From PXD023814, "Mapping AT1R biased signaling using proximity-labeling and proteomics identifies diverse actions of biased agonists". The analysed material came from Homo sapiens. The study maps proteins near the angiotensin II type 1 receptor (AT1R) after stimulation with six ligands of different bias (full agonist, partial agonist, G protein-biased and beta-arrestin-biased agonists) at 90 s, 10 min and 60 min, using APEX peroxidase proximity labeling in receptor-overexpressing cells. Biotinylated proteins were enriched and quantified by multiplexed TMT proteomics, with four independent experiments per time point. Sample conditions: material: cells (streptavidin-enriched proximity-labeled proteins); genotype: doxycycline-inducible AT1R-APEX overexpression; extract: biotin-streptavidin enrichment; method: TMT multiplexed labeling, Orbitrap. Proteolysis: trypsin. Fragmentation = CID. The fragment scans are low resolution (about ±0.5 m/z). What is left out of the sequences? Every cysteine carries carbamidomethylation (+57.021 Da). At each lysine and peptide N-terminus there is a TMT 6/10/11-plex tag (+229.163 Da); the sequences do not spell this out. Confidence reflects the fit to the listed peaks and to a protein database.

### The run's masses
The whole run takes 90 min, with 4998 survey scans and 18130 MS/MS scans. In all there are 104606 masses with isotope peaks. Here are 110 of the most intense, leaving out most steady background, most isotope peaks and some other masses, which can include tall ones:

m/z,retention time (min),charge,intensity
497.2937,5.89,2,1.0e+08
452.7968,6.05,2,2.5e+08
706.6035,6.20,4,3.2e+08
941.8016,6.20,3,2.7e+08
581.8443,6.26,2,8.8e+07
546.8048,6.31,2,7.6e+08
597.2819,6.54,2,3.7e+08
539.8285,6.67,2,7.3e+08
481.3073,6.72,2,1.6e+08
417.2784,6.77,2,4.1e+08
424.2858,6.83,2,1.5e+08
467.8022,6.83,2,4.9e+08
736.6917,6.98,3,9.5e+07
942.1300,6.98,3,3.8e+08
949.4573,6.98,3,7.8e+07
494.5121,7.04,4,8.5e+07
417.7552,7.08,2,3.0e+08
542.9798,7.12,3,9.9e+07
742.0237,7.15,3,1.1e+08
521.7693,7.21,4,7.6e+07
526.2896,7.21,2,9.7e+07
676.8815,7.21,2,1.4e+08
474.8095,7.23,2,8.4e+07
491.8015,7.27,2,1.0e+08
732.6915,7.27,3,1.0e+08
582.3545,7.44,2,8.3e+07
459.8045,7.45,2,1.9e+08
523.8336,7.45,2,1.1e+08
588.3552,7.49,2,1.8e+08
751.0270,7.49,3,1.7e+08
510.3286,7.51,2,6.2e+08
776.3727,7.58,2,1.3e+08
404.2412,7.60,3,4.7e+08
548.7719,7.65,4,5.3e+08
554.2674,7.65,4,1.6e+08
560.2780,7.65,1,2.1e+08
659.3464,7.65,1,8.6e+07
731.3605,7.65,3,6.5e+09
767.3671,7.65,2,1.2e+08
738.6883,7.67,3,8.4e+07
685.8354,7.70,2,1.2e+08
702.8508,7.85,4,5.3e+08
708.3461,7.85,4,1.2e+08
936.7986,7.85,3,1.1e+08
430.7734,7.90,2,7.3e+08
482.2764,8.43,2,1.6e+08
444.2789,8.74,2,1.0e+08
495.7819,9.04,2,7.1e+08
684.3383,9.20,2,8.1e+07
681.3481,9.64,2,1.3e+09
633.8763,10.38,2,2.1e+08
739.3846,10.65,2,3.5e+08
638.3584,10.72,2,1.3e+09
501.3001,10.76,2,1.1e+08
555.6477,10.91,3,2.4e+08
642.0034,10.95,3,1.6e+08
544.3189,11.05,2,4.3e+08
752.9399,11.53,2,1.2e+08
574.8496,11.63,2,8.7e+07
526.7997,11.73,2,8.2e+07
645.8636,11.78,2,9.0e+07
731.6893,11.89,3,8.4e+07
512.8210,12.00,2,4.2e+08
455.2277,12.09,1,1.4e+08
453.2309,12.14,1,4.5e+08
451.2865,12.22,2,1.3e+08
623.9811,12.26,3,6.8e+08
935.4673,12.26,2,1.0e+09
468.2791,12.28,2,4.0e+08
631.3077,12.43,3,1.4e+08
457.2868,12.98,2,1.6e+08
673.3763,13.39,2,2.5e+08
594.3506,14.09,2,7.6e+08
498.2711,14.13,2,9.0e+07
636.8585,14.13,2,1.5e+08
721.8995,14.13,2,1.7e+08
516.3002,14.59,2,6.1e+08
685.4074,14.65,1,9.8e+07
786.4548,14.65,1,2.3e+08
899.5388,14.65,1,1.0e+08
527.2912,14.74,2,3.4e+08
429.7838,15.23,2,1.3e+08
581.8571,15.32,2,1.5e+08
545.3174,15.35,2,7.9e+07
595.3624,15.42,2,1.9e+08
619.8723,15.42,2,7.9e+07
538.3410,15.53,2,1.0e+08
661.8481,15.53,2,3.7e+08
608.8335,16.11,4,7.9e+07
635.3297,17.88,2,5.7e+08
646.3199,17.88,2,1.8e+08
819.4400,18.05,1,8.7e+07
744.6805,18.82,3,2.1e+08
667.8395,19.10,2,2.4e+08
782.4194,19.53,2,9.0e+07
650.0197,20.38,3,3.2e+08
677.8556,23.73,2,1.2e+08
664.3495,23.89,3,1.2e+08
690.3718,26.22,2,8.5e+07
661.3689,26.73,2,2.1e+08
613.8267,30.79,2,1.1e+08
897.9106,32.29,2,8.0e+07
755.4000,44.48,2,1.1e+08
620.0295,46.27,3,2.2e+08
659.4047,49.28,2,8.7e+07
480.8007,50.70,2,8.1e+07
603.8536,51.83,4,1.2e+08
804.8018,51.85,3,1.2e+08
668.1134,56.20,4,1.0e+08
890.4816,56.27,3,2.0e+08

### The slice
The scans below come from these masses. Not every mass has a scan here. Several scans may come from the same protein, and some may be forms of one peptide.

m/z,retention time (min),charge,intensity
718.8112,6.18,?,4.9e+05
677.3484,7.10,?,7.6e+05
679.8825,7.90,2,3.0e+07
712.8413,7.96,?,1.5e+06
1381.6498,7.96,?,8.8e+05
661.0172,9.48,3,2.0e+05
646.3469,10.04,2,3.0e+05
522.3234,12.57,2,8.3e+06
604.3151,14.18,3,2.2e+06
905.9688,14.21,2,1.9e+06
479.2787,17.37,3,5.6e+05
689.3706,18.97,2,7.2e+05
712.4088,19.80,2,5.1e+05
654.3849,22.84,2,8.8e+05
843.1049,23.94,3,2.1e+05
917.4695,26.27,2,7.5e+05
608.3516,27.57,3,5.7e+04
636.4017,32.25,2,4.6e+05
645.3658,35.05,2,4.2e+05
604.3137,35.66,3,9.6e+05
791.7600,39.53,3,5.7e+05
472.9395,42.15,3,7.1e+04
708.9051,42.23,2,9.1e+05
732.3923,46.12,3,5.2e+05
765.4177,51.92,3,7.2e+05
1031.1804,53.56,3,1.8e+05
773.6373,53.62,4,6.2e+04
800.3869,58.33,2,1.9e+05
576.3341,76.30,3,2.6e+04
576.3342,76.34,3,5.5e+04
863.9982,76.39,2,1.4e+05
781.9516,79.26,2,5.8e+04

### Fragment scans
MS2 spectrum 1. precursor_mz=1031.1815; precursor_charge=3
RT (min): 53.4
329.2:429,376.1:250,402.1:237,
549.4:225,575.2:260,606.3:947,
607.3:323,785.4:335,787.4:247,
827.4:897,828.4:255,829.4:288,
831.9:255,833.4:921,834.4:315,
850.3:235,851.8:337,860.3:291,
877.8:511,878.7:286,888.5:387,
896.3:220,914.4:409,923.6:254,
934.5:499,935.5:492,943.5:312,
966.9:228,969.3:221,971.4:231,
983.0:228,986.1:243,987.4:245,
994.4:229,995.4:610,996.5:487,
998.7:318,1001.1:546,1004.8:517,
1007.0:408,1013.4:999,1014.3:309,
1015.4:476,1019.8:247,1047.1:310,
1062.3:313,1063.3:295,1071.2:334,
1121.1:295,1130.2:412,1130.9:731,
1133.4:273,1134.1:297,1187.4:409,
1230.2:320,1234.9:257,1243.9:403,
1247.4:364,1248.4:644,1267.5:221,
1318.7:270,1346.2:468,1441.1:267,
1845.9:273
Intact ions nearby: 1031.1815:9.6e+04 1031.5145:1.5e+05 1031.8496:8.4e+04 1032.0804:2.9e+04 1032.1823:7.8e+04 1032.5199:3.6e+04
Identified fragments: 329.2 = b1 | 402.1 = y3 | 549.4 = y4 | 606.3 = y5 | 607.3 = y5 M+1 | 827.4 = b6 | 828.4 = b6 M+1 | 831.9 = y17²⁺ | 833.4 = y8 | 834.4 = y8 M+1 | 934.5 = y9 | 971.4 = b19-H2O²⁺ or b19-NH3²⁺ | 995.4 = b8 | 996.5 = b8 M+1 | 1015.4 = b20²⁺ | 1121.1 = b22-H2O²⁺ | 1130.2 = b22²⁺ | 1133.4 = y24²⁺ or y11 | 1187.4 = b24²⁺ | 1243.9 = b25²⁺ | 1267.5 = b12 | 1318.7 = y14
Shortlist: {"VPADQSPAGSGAYEDVAGGAQTGGLGFNLR": "good"}
From: Tyrosine-protein phosphatase non-receptor type 18 (PTPN18, Q99952)

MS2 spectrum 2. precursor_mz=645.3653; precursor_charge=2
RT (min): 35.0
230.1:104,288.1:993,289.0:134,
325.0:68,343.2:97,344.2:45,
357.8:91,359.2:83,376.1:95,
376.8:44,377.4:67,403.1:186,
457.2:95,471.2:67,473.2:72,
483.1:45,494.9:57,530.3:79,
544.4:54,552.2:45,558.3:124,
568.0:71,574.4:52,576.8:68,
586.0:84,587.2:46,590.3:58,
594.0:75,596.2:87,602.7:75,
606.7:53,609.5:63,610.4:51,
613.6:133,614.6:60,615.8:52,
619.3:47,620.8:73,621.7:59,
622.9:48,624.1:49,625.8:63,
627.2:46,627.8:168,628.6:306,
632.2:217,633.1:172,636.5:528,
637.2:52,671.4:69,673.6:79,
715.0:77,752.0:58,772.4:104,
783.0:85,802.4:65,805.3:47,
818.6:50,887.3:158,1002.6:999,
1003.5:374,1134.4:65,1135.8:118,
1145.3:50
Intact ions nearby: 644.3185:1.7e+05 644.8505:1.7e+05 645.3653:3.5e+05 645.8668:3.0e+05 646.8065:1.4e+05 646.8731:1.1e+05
Identified fragments: 288.1 = y2 | 343.2 = b1 | 357.8 = y6-H2O²⁺ | 403.1 = y3 | 471.2 = b2 | 530.3 = a3 | 558.3 = b3 | 619.3 = y5 | 636.5 = prec-H2O²⁺ | 671.4 = b4 | 772.4 = b5 | 802.4 = y7-NH3 | 887.3 = b6 | 1002.6 = b7 | 1003.5 = b7 M+1
Shortlist: {"LQSLTDDLR": "fair"}
From: Leucine-rich repeat-containing protein 40 (LRRC40, Q9H9A6), if the peptide is right

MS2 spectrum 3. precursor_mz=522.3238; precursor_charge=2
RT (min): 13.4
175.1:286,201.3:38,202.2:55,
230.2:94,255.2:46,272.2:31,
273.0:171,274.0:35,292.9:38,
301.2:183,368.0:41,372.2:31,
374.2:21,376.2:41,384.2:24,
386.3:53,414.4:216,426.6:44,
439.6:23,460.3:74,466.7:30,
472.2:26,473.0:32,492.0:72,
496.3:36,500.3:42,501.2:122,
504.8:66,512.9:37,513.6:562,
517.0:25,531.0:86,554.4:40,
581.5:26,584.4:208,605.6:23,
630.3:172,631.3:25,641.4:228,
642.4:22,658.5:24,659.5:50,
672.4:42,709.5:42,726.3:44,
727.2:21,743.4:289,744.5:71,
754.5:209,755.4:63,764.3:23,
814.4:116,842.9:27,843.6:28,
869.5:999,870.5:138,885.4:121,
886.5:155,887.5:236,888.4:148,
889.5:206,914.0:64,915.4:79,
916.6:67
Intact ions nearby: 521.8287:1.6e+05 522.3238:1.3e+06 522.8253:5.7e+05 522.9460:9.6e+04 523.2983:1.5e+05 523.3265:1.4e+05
Identified fragments: 175.1 = y1 | 255.2 = y2-NH3 | 272.2 = y2 | 301.2 = b1 | 460.3 = y4 | 513.6 = prec-H2O²⁺ | 584.4 = b4 | 743.4 = y7 | 754.5 = b6-H2O | 755.4 = b6-H2O M+1 | 869.5 = b7 | 870.5 = b7 M+1
Shortlist: {"AVLASTPR": "speculative"}
From: MMS19 nucleotide excision repair protein homolog (MMS19, Q96T76), if the peptide is right

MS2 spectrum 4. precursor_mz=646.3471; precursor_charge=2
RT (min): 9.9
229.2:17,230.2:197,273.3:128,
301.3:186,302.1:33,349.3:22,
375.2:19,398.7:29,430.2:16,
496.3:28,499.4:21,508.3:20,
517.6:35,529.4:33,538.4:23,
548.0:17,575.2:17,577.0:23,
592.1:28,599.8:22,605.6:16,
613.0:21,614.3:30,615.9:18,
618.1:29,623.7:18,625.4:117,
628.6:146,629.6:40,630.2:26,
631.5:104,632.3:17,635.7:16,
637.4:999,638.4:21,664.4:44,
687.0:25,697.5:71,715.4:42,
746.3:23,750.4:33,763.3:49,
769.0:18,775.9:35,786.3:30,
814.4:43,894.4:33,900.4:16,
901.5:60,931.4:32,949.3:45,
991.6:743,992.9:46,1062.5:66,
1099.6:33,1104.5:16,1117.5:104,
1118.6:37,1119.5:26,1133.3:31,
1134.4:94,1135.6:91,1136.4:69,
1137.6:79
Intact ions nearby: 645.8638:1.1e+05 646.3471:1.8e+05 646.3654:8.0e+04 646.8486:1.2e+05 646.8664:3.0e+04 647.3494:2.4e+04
Identified fragments: 273.3 = a1 | 301.3 = b1 | 496.3 = y9²⁺ | 529.4 = b3 | 628.6 = b4 | 629.6 = b4 M+1 | 637.4 = prec-H2O²⁺ | 664.4 = y6 | 697.5 = b5-H2O | 715.4 = b5 | 763.3 = y7 | 814.4 = b6 | 894.4 = y8 | 901.5 = b7 | 991.6 = y9 | 1099.6 = b9-H2O | 1117.5 = b9 | 1118.6 = b9 M+1
Shortlist: {"APMVSVSSER": "firm"}
From: Frizzled-8 (FZD8, Q9H461)

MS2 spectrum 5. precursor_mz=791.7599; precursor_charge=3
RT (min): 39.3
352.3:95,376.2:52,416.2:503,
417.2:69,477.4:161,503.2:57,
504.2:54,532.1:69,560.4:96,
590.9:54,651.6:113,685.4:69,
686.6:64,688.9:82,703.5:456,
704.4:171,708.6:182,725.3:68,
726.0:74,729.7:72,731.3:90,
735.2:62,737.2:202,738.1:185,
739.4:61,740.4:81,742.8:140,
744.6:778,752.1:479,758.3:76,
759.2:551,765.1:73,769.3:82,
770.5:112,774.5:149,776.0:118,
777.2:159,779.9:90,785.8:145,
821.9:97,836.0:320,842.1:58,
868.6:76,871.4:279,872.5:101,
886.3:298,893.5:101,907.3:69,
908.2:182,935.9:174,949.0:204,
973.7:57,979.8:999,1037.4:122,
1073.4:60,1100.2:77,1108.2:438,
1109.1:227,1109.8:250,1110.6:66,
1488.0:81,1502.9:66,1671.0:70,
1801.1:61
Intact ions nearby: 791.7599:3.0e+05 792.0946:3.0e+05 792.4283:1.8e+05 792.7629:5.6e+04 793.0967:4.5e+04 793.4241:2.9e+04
Identified fragments: none
Shortlist: not identified

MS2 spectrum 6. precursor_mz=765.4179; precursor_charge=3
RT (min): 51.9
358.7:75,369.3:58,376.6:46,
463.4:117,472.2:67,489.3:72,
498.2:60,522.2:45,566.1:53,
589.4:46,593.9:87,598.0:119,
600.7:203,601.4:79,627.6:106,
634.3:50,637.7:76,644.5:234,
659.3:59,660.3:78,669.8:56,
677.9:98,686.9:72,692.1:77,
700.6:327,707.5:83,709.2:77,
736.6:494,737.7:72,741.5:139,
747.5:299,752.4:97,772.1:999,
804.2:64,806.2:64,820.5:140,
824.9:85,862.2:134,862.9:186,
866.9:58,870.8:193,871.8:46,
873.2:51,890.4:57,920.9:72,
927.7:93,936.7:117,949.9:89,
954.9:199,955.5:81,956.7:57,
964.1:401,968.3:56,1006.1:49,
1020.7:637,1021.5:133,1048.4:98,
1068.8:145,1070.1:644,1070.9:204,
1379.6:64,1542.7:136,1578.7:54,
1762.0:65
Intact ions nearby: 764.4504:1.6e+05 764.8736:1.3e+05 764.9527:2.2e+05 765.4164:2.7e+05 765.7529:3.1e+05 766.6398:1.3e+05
Identified fragments: 358.7 = b2²⁺ | 600.7 = b6²⁺ | 644.5 = b7²⁺ | 700.6 = b8²⁺ | 736.6 = b9²⁺ | 741.5 = y13²⁺ | 752.4 = y6 | 772.1 = b10²⁺ | 820.5 = b11²⁺ | 862.2 = b12-H2O²⁺ | 870.8 = b12²⁺ | 954.9 = b13-H2O²⁺ | 964.1 = b13²⁺ | 1020.7 = b14²⁺ | 1070.1 = b15²⁺ | 1542.7 = b10 | 1578.7 = y14
Shortlist: {"EKPEEESLAAPTWLVH": "firm"}
From: Protein transport protein Sec16A (SEC16A, O15027)

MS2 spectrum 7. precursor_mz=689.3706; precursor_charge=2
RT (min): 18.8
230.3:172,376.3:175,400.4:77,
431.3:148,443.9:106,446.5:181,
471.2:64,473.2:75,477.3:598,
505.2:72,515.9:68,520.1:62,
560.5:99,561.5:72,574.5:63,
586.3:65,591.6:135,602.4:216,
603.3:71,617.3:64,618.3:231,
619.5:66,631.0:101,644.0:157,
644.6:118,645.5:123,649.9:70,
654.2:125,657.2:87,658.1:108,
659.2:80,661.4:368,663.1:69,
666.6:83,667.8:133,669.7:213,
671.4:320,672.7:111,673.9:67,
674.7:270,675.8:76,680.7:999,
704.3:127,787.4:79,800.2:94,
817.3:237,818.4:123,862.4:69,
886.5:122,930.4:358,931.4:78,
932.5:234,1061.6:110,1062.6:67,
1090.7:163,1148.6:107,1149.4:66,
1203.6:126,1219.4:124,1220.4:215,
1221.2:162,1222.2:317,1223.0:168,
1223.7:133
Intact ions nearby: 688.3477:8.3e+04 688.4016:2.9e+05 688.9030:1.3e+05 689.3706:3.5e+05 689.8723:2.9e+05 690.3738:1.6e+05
Identified fragments: 446.5 = b2 | 617.3 = b4 | 680.7 = prec-H2O²⁺ | 704.3 = b5 | 817.3 = b6 | 818.4 = b6 M+1 | 930.4 = b7 | 931.4 = b7 M+1 | 932.5 = y8 | 1061.6 = y9 | 1062.6 = y9 M+1 | 1090.7 = b8 | 1203.6 = b9
Shortlist: {"SEGNSLICLR": "firm"}
From: WD repeat and coiled-coil-containing protein (WDCP, Q9H6R7)

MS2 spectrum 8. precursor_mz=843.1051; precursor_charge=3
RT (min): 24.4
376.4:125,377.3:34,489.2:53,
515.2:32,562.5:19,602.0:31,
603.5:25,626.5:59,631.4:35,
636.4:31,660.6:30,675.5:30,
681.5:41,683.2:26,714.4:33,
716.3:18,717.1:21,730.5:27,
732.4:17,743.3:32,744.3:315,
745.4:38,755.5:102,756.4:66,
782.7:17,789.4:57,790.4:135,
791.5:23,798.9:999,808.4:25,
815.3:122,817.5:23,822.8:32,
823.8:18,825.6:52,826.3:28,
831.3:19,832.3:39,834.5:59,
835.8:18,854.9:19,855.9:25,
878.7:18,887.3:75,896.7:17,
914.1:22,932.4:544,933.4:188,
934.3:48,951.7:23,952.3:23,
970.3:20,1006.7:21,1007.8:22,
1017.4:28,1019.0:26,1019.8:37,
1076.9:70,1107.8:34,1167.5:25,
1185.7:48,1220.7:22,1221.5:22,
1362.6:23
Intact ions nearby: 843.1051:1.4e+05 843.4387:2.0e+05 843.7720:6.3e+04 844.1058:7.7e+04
Identified fragments: 376.4 = y1 | 377.3 = y1 M+1 | 626.5 = y3 | 681.5 = y9²⁺ | 755.5 = y4 | 790.4 = y11-NH3²⁺ | 798.9 = y11²⁺ | 817.5 = b5 | 855.9 = y12²⁺ | 932.4 = b6 | 933.4 = b6 M+1 | 951.7 = b14²⁺
Shortlist: {"IMQNTDPHSQEYVEHLK": "firm"}
From: Eukaryotic translation initiation factor 3 subunit C-like protein (EIF3CL, B5ME19) (or a close relative)

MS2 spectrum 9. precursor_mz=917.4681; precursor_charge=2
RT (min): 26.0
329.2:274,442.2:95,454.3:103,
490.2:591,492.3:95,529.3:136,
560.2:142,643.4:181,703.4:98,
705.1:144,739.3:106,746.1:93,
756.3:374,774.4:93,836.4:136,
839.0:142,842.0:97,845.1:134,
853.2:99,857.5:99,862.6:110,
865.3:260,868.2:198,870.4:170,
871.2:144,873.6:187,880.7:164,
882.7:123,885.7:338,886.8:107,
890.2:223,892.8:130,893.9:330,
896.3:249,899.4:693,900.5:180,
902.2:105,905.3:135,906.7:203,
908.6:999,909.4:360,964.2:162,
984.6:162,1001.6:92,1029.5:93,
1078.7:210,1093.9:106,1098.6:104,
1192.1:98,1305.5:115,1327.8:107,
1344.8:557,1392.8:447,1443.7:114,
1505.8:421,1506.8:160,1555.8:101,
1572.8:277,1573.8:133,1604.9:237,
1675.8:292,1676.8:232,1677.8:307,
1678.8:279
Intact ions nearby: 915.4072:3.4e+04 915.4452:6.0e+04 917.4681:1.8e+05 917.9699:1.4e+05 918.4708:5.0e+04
Identified fragments: 329.2 = b1 | 442.2 = b2 | 490.2 = y4 | 529.3 = b3 | 643.4 = b4 | 756.3 = b5 | 870.4 = b6 | 908.6 = prec-H2O²⁺ | 964.2 = y8 | 984.6 = b7 | 1078.7 = y9 | 1098.6 = b8 | 1305.5 = y11 | 1327.8 = b10-NH3 | 1344.8 = b10 | 1392.8 = y12 | 1443.7 = b11 | 1505.8 = y13 | 1506.8 = y13 M+1 | 1555.8 = b12-NH3 | 1572.8 = b12 | 1573.8 = b12 M+1
Shortlist: {"VLSNLNNNMDVESR": "firm"}
From: Protein transport protein Sec16A (SEC16A, O15027)

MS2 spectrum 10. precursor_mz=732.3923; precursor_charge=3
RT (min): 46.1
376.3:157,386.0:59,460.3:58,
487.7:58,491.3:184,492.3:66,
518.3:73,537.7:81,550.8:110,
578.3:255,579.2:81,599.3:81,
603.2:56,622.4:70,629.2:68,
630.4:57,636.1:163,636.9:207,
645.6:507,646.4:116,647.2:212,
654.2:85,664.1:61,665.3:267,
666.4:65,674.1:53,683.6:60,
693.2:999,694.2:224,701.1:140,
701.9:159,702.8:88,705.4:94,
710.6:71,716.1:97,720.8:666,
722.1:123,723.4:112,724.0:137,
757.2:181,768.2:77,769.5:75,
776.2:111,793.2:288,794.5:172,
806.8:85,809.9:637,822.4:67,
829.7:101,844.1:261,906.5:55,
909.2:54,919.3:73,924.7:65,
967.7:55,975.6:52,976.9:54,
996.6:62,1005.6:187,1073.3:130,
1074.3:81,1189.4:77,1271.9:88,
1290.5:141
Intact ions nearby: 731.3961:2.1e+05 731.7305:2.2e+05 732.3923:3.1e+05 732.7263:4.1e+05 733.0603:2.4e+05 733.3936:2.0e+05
Identified fragments: 376.3 = y1 | 460.3 = b2 | 491.3 = y2 | 492.3 = y2 M+1 | 537.7 = b8²⁺ | 578.3 = y3 | 579.2 = y3 M+1 | 645.6 = b10²⁺ | 665.3 = y4 | 666.4 = y4 M+1 | 693.2 = b11-H2O²⁺ | 701.9 = b11²⁺ | 809.9 = b13²⁺ | 844.1 = b14-H2O²⁺ | 906.5 = y6
Shortlist: {"MVQEGSLVDTLQSSDK": "firm"}
From: Centriole and centriolar satellite protein OFD1 (OFD1, O75665)

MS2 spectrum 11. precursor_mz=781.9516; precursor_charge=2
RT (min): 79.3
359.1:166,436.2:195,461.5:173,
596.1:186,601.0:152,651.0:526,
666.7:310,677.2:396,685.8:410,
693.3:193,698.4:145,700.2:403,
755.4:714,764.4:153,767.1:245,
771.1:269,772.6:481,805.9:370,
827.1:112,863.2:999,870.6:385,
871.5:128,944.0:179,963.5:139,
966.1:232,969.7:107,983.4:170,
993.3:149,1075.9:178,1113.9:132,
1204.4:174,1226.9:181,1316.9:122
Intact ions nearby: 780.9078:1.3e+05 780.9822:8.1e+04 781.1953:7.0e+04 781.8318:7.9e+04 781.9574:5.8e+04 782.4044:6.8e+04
Identified fragments: 359.1 = b1 | 601.0 = b3 | 693.3 = y5 | 700.2 = b4 | 771.1 = b5 | 772.6 = prec-H2O²⁺ | 863.2 = y7 | 983.4 = b7 | 1204.4 = y10
Shortlist: {"EELVAVLELYR": "firm"}
From: Two pore channel protein 1 (TPCN1, Q9ULQ1)

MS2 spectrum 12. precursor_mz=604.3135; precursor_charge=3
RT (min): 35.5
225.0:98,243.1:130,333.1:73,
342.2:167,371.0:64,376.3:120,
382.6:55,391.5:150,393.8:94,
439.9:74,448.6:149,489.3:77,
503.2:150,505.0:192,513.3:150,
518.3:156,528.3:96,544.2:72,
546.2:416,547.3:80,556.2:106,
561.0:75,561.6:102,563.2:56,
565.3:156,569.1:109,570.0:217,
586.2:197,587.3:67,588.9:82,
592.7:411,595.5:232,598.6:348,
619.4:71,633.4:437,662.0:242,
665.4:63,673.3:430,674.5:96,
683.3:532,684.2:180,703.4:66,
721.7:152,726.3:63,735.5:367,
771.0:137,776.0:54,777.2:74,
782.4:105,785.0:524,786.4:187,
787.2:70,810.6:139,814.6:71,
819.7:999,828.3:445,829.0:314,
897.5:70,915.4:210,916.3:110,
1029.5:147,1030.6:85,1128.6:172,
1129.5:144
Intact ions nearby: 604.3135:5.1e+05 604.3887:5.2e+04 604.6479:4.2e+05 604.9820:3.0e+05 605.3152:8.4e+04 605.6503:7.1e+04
Identified fragments: 225.0 = y2-H2O | 243.1 = y2 | 342.2 = y3 or y6²⁺ | 382.6 = y7-H2O²⁺ | 391.5 = y7²⁺ | 393.8 = b5²⁺ | 448.6 = y8²⁺ | 489.3 = y4 | 513.3 = y9²⁺ | 544.2 = b3 | 546.2 = y5 | 547.3 = y5 M+1 | 570.0 = y10²⁺ | 598.6 = prec-H2O³⁺ | 633.4 = b9²⁺ | 662.0 = b10²⁺ | 665.4 = y6-H2O | 673.3 = b4 | 674.5 = b4 M+1 | 683.3 = y6 | 684.2 = y6 M+1 | 735.5 = b11²⁺ | 776.0 = b12-H2O²⁺ | 782.4 = y7 | 785.0 = b12²⁺ | 786.4 = b5 | 787.2 = b5 M+1 | 819.7 = b13-H2O²⁺ | 828.3 = b13²⁺ | 897.5 = b6-H2O | 915.4 = b6 | 916.3 = b6 M+1 | 1029.5 = b7 | 1030.6 = b7 M+1 | 1128.6 = b8 | 1129.5 = b8 M+1
Shortlist: {"NLSEIENVHGFVSH": "firm"}
From: Disks large homolog 1 (DLG1, Q12959)

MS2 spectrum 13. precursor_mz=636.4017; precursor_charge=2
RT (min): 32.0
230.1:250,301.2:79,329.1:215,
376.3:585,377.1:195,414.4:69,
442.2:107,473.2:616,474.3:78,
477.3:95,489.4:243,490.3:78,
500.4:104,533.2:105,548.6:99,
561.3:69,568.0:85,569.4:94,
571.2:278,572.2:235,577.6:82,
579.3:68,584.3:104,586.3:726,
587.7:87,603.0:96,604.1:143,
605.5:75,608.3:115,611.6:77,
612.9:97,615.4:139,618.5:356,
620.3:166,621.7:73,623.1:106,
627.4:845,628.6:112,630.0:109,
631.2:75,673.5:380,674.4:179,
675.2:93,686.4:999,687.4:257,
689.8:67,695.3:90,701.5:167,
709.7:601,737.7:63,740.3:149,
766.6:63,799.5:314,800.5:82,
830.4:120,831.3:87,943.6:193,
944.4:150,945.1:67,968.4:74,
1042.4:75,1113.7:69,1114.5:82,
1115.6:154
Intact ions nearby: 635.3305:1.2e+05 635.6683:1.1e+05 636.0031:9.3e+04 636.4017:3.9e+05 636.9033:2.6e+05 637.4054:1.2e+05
Identified fragments: 301.2 = a1 | 329.1 = b1 | 376.3 = y1 | 414.4 = a2 | 442.2 = b2 | 473.2 = y2 | 474.3 = y2 M+1 | 569.4 = y3-NH3 | 571.2 = b3 | 586.3 = y3 | 627.4 = prec-H2O²⁺ | 686.4 = b4 | 687.4 = b4 M+1 | 701.5 = y4 | 799.5 = b5 | 800.5 = b5 M+1 | 830.4 = y5 | 943.6 = y6
Shortlist: {"VIEDLPK": "firm"}
From: TBC1 domain family member 31 (TBC1D31, Q96DN5)

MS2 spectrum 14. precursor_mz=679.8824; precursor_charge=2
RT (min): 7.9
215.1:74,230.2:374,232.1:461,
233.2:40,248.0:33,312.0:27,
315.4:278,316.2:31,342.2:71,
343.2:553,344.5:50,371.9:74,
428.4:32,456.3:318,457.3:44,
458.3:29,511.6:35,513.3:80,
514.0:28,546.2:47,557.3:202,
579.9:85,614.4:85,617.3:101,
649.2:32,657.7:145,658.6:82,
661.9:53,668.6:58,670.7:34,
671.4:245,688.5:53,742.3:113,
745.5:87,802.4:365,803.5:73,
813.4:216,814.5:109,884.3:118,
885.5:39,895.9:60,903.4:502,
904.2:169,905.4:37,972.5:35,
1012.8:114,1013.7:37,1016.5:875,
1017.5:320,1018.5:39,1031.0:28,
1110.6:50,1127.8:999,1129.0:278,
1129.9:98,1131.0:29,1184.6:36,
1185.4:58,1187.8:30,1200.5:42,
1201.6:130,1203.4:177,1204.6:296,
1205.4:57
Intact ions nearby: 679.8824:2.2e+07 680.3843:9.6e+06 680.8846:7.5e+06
Identified fragments: 215.1 = y2-NH3 | 232.1 = y2 | 315.4 = a1 | 343.2 = b1 | 428.4 = a2 | 456.3 = b2 | 546.2 = y5 | 557.3 = b3 | 614.4 = b4 | 617.3 = y6 | 671.4 = b5 | 742.3 = b6 | 745.5 = y8 | 802.4 = y9 | 803.5 = y9 M+1 | 813.4 = b7 | 814.5 = b7 M+1 | 903.4 = y10 | 904.2 = y10 M+1 | 1016.5 = y11 | 1017.5 = y11 M+1 | 1110.6 = b10-NH3 | 1127.8 = b10 | 1184.6 = b11
Shortlist: {"IITGGAAAQDGR": "firm"}
From: Disks large homolog 1 (DLG1, Q12959)

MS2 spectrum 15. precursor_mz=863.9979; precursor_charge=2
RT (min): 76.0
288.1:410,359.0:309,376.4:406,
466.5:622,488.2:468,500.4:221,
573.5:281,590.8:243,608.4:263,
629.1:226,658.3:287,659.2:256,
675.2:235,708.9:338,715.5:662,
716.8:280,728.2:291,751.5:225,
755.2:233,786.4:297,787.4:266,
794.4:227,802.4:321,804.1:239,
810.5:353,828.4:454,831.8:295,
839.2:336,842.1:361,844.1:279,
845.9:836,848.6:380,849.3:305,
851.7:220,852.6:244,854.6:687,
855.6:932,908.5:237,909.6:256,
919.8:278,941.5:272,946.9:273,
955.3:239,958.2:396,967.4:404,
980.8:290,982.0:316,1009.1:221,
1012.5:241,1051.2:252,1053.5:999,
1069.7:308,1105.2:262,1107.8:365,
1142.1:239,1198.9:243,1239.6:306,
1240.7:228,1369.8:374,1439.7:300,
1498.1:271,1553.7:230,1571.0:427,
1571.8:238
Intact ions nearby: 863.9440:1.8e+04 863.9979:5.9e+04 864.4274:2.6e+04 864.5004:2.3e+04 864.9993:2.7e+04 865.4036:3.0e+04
Identified fragments: 288.1 = y2 | 488.2 = b2 | 658.3 = y6 | 715.5 = b4 | 786.4 = y7 | 810.5 = b5-H2O | 828.4 = b5 | 854.6 = prec-H2O²⁺ | 941.5 = b6 | 1012.5 = y9 | 1069.7 = b7 | 1239.6 = y11 | 1240.7 = y11 M+1 | 1439.7 = b11
Shortlist: {"EELNIIQGALELR": "firm"}
From: Metal transporter CNNM2 (CNNM2, Q9H8M5) (or a close relative)

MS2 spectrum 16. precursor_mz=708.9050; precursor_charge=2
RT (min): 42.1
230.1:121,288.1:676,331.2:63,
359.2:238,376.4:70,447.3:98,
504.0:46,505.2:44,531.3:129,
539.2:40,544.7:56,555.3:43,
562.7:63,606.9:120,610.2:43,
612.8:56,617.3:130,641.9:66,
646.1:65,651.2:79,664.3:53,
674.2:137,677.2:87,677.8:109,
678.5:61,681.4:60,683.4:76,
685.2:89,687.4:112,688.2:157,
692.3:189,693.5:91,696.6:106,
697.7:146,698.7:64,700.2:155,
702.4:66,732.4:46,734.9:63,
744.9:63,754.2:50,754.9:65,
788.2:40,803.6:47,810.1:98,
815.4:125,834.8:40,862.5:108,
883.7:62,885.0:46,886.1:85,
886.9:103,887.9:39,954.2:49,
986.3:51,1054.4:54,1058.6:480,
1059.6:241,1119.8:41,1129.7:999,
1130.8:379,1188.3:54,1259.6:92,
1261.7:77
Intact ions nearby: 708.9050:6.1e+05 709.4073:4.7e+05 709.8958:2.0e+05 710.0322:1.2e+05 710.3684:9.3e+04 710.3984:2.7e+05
Identified fragments: 288.1 = y2 | 331.2 = a1 | 359.2 = b1 | 531.3 = y5 | 555.3 = b3 | 702.4 = b4 | 815.4 = b5 | 862.5 = y8 | 1058.6 = y10 | 1059.6 = y10 M+1 | 1129.7 = b9 | 1130.8 = b9 M+1
Shortlist: {"EPVFIAAGDIR": "firm"}
From: Phosphatidylinositol 4-kinase beta (PI4KB, Q9UBF8)

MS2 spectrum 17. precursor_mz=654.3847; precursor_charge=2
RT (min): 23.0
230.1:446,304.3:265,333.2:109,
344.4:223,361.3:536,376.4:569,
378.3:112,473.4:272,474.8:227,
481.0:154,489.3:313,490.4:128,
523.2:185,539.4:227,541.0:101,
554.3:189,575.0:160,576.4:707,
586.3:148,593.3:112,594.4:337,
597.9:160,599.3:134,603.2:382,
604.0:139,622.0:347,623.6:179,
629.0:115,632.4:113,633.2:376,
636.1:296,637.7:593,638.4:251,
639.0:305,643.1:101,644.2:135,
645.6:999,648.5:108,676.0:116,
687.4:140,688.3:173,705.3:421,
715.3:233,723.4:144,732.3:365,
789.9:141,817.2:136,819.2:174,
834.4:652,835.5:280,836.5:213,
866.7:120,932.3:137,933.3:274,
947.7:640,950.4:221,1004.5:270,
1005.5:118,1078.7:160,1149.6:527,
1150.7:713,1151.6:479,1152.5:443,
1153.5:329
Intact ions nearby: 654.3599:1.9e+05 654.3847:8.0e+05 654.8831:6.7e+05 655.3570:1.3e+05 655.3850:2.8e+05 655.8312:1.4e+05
Identified fragments: 333.2 = a1 | 361.3 = b1 | 376.4 = y1 | 489.3 = y2 | 490.4 = y2 M+1 | 576.4 = y3 | 603.2 = b3 | 645.6 = prec-H2O²⁺ | 687.4 = y4-H2O | 688.3 = y4-NH3 | 705.3 = y4 | 732.3 = b4 | 819.2 = b5 | 834.4 = y5 | 835.5 = y5 M+1 | 932.3 = b6 | 947.7 = y6
Shortlist: {"MIEESLK": "firm"}
From: Centriole and centriolar satellite protein OFD1 (OFD1, O75665)

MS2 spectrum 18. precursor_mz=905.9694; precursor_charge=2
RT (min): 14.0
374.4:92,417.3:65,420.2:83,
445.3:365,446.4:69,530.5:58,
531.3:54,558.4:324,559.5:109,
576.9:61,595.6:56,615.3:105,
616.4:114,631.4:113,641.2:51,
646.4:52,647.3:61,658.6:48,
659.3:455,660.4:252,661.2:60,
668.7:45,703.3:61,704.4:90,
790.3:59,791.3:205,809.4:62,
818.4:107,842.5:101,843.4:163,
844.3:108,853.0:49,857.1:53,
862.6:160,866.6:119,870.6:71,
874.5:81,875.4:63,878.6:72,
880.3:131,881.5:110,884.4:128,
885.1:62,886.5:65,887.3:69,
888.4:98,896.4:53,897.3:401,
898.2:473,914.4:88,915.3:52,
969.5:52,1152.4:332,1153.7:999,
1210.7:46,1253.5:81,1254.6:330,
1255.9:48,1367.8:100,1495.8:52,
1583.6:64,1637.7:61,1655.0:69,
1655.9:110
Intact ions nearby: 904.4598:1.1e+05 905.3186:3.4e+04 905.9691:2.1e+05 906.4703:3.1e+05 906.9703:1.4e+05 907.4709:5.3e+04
Identified fragments: 374.4 = b2 | 417.3 = a3 | 420.2 = y3 | 445.3 = b3 | 446.4 = b3 M+1 | 558.4 = b4 | 559.5 = b4 M+1 | 576.9 = y11²⁺ | 631.4 = a5 | 641.2 = b5-H2O | 646.4 = y5 | 659.3 = b5 | 660.4 = b5 M+1 | 703.3 = y6 | 843.4 = b7 | 844.3 = b7 M+1 | 880.3 = y8-NH3 | 886.5 = a8 | 896.4 = b8-H2O | 914.4 = b8 | 915.3 = b8 M+1 | 1152.4 = y11 | 1253.5 = y12
Shortlist: {"SGALTPSAPPGPEMNR": "firm"}
From: Protein transport protein Sec16A (SEC16A, O15027)

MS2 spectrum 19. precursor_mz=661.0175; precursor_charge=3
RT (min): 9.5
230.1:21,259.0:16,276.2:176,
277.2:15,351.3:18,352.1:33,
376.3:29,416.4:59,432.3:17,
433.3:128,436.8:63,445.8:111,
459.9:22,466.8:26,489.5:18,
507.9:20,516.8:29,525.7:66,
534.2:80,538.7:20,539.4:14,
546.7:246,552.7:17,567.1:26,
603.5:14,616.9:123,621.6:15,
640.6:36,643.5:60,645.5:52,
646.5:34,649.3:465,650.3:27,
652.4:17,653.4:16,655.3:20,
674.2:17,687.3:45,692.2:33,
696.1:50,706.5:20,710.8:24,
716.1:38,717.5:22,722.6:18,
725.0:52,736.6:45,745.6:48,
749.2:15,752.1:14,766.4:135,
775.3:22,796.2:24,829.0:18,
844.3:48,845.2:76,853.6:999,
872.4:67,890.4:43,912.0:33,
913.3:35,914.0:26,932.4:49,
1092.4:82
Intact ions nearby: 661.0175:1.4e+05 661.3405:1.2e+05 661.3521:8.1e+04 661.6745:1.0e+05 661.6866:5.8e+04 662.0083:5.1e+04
Identified fragments: 276.2 = y2 | 416.4 = b3²⁺ | 459.9 = b4²⁺ | 616.9 = b6²⁺ | 645.5 = b7²⁺ | 692.2 = y6 | 696.1 = b8²⁺ | 745.6 = b9²⁺ | 796.2 = b10²⁺ | 853.6 = b11²⁺
Shortlist: {"KDESWQGTVTDTR": "firm"}
From: Calsyntenin-3 (CLSTN3, Q9BQT9)

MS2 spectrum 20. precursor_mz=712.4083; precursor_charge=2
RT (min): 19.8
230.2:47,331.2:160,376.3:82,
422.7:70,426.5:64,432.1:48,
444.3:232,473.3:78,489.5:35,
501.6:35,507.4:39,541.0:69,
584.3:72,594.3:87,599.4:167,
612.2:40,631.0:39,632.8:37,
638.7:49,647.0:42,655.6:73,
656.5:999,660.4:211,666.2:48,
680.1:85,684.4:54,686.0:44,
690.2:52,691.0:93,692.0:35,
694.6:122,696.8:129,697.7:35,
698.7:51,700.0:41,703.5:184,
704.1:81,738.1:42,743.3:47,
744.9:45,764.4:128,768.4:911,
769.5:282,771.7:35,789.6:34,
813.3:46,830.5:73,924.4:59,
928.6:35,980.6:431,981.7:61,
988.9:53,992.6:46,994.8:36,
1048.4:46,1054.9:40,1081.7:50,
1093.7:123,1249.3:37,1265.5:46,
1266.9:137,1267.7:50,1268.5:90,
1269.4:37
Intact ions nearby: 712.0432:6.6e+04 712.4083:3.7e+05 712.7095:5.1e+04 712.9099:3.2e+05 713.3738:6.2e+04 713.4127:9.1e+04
Identified fragments: 331.2 = b1 | 426.5 = b2-H2O | 444.3 = b2 | 656.5 = b4 | 703.5 = prec-H2O²⁺ | 768.4 = y8 | 769.5 = y8 M+1 | 980.6 = y10 | 981.7 = y10 M+1 | 1081.7 = b9 | 1093.7 = y11
Shortlist: {"TLPDGPLASPAR": "firm"}
From: Protein transport protein Sec16A (SEC16A, O15027)

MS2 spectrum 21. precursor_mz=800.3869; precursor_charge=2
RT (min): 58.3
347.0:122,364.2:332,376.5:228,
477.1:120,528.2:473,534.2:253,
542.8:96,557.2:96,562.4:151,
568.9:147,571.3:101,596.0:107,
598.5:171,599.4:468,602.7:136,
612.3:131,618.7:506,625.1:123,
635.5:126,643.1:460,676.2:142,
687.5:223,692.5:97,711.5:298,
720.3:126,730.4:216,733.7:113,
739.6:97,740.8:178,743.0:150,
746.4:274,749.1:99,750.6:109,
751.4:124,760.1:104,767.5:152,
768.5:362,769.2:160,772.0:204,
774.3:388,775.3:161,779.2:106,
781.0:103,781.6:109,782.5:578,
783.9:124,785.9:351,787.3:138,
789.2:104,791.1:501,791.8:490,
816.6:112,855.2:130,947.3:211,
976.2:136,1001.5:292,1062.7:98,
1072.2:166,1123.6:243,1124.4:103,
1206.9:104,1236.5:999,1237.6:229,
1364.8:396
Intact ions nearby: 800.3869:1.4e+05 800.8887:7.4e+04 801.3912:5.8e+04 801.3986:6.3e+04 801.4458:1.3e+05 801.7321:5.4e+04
Identified fragments: 347.0 = y3-NH3 | 364.2 = y3 | 477.1 = y4 | 528.2 = b3 | 571.3 = a4 | 599.4 = b4 | 746.4 = b5 | 791.1 = prec-H2O²⁺ | 1001.5 = y8 | 1123.6 = b8 | 1124.4 = b8 M+1 | 1236.5 = b9 | 1237.6 = b9 M+1 | 1364.8 = b10
Shortlist: {"GQIAFDDFIQGC": "firm"}
From: Programmed cell death protein 6 (PDCD6, O75340)

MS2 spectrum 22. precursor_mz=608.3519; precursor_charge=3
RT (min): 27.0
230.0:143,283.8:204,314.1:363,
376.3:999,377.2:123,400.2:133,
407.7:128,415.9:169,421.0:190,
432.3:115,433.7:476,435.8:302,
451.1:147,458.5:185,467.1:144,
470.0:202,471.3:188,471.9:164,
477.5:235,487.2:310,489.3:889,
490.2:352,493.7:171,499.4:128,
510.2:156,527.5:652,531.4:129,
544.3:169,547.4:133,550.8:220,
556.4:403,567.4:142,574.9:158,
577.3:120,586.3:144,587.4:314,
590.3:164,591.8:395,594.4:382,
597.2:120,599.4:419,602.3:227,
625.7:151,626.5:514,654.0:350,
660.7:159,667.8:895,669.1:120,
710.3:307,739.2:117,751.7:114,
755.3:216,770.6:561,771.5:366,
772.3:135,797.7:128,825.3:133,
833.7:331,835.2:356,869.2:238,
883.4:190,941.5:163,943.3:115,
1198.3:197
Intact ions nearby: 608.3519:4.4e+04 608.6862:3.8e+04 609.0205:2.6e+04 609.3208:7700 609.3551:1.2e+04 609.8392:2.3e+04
Identified fragments: 376.3 = y1 | 377.2 = y1 M+1 | 400.2 = b2 | 487.2 = b3 | 489.3 = y2 | 490.2 = y2 M+1 | 527.5 = y7²⁺ | 590.3 = b10-H2O²⁺ | 599.4 = b10²⁺ | 626.5 = y3 | 667.8 = b11²⁺ | 755.3 = y4 | 770.6 = b6 | 883.4 = y5
Shortlist: {"GLSPADVAQEHLK": "firm"}
From: Zinc finger protein GLI2 (GLI2, P10070)

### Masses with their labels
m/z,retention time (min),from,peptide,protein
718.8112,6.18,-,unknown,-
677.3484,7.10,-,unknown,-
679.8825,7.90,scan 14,IITGGAAAQDGR,DLG1
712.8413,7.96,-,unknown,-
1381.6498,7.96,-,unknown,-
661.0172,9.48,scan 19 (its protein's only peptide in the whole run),KDESWQGTVTDTR,CLSTN3 (rests on one peptide)
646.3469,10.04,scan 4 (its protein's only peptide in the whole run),APMVSVSSER,FZD8 (rests on one peptide)
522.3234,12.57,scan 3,AVLASTPR (only a guess),"MMS19, if the peptide is right"
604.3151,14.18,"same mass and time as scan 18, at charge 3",SGALTPSAPPGPEMNR,SEC16A
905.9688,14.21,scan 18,SGALTPSAPPGPEMNR,SEC16A
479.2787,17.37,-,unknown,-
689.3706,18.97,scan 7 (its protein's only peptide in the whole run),SEGNSLICLR,WDCP (rests on one peptide)
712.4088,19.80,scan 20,TLPDGPLASPAR,SEC16A
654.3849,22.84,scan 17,MIEESLK,OFD1
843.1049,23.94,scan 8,IMQNTDPHSQEYVEHLK,EIF3CL (or a close relative)
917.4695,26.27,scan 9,VLSNLNNNMDVESR,SEC16A
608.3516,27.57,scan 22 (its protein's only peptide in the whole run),GLSPADVAQEHLK,GLI2 (rests on one peptide)
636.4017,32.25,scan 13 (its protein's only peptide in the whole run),VIEDLPK,TBC1D31 (rests on one peptide)
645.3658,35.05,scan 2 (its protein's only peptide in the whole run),LQSLTDDLR (uncertain),"LRRC40, if the peptide is right (rests on one peptide)"
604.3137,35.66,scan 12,NLSEIENVHGFVSH,DLG1
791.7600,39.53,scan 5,unknown,-
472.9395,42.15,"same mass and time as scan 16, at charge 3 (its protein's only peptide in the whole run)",EPVFIAAGDIR,PI4KB (rests on one peptide)
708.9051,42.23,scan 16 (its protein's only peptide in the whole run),EPVFIAAGDIR,PI4KB (rests on one peptide)
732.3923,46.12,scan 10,MVQEGSLVDTLQSSDK,OFD1
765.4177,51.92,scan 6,EKPEEESLAAPTWLVH,SEC16A
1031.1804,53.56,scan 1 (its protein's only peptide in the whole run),VPADQSPAGSGAYEDVAGGAQTGGLGFNLR,PTPN18 (rests on one peptide)
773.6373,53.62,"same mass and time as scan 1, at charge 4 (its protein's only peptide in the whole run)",VPADQSPAGSGAYEDVAGGAQTGGLGFNLR,PTPN18 (rests on one peptide)
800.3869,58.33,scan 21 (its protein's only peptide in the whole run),GQIAFDDFIQGC,PDCD6 (rests on one peptide)
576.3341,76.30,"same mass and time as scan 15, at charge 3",EELNIIQGALELR,CNNM2 (or a close relative)
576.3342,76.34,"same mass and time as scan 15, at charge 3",EELNIIQGALELR,CNNM2 (or a close relative)
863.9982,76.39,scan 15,EELNIIQGALELR,CNNM2 (or a close relative)
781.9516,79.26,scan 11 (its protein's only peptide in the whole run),EELVAVLELYR,TPCN1 (rests on one peptide)

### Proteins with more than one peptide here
- Scans 6, 9, 18 and 20: 4 peptides of Protein transport protein Sec16A (SEC16A, O15027). These scans cover residues 125-140, 1708-1721, 1864-1879 and 1956-1967 of its 2357 residues.
- Scans 10 and 17: 2 peptides of Centriole and centriolar satellite protein OFD1 (OFD1, O75665). These scans cover residues 921-927 and 981-996 of its 1012 residues.
- Scans 12 and 14: 2 peptides of Disks large homolog 1 (DLG1, Q12959). These scans cover residues 141-154 and 258-269 of its 904 residues.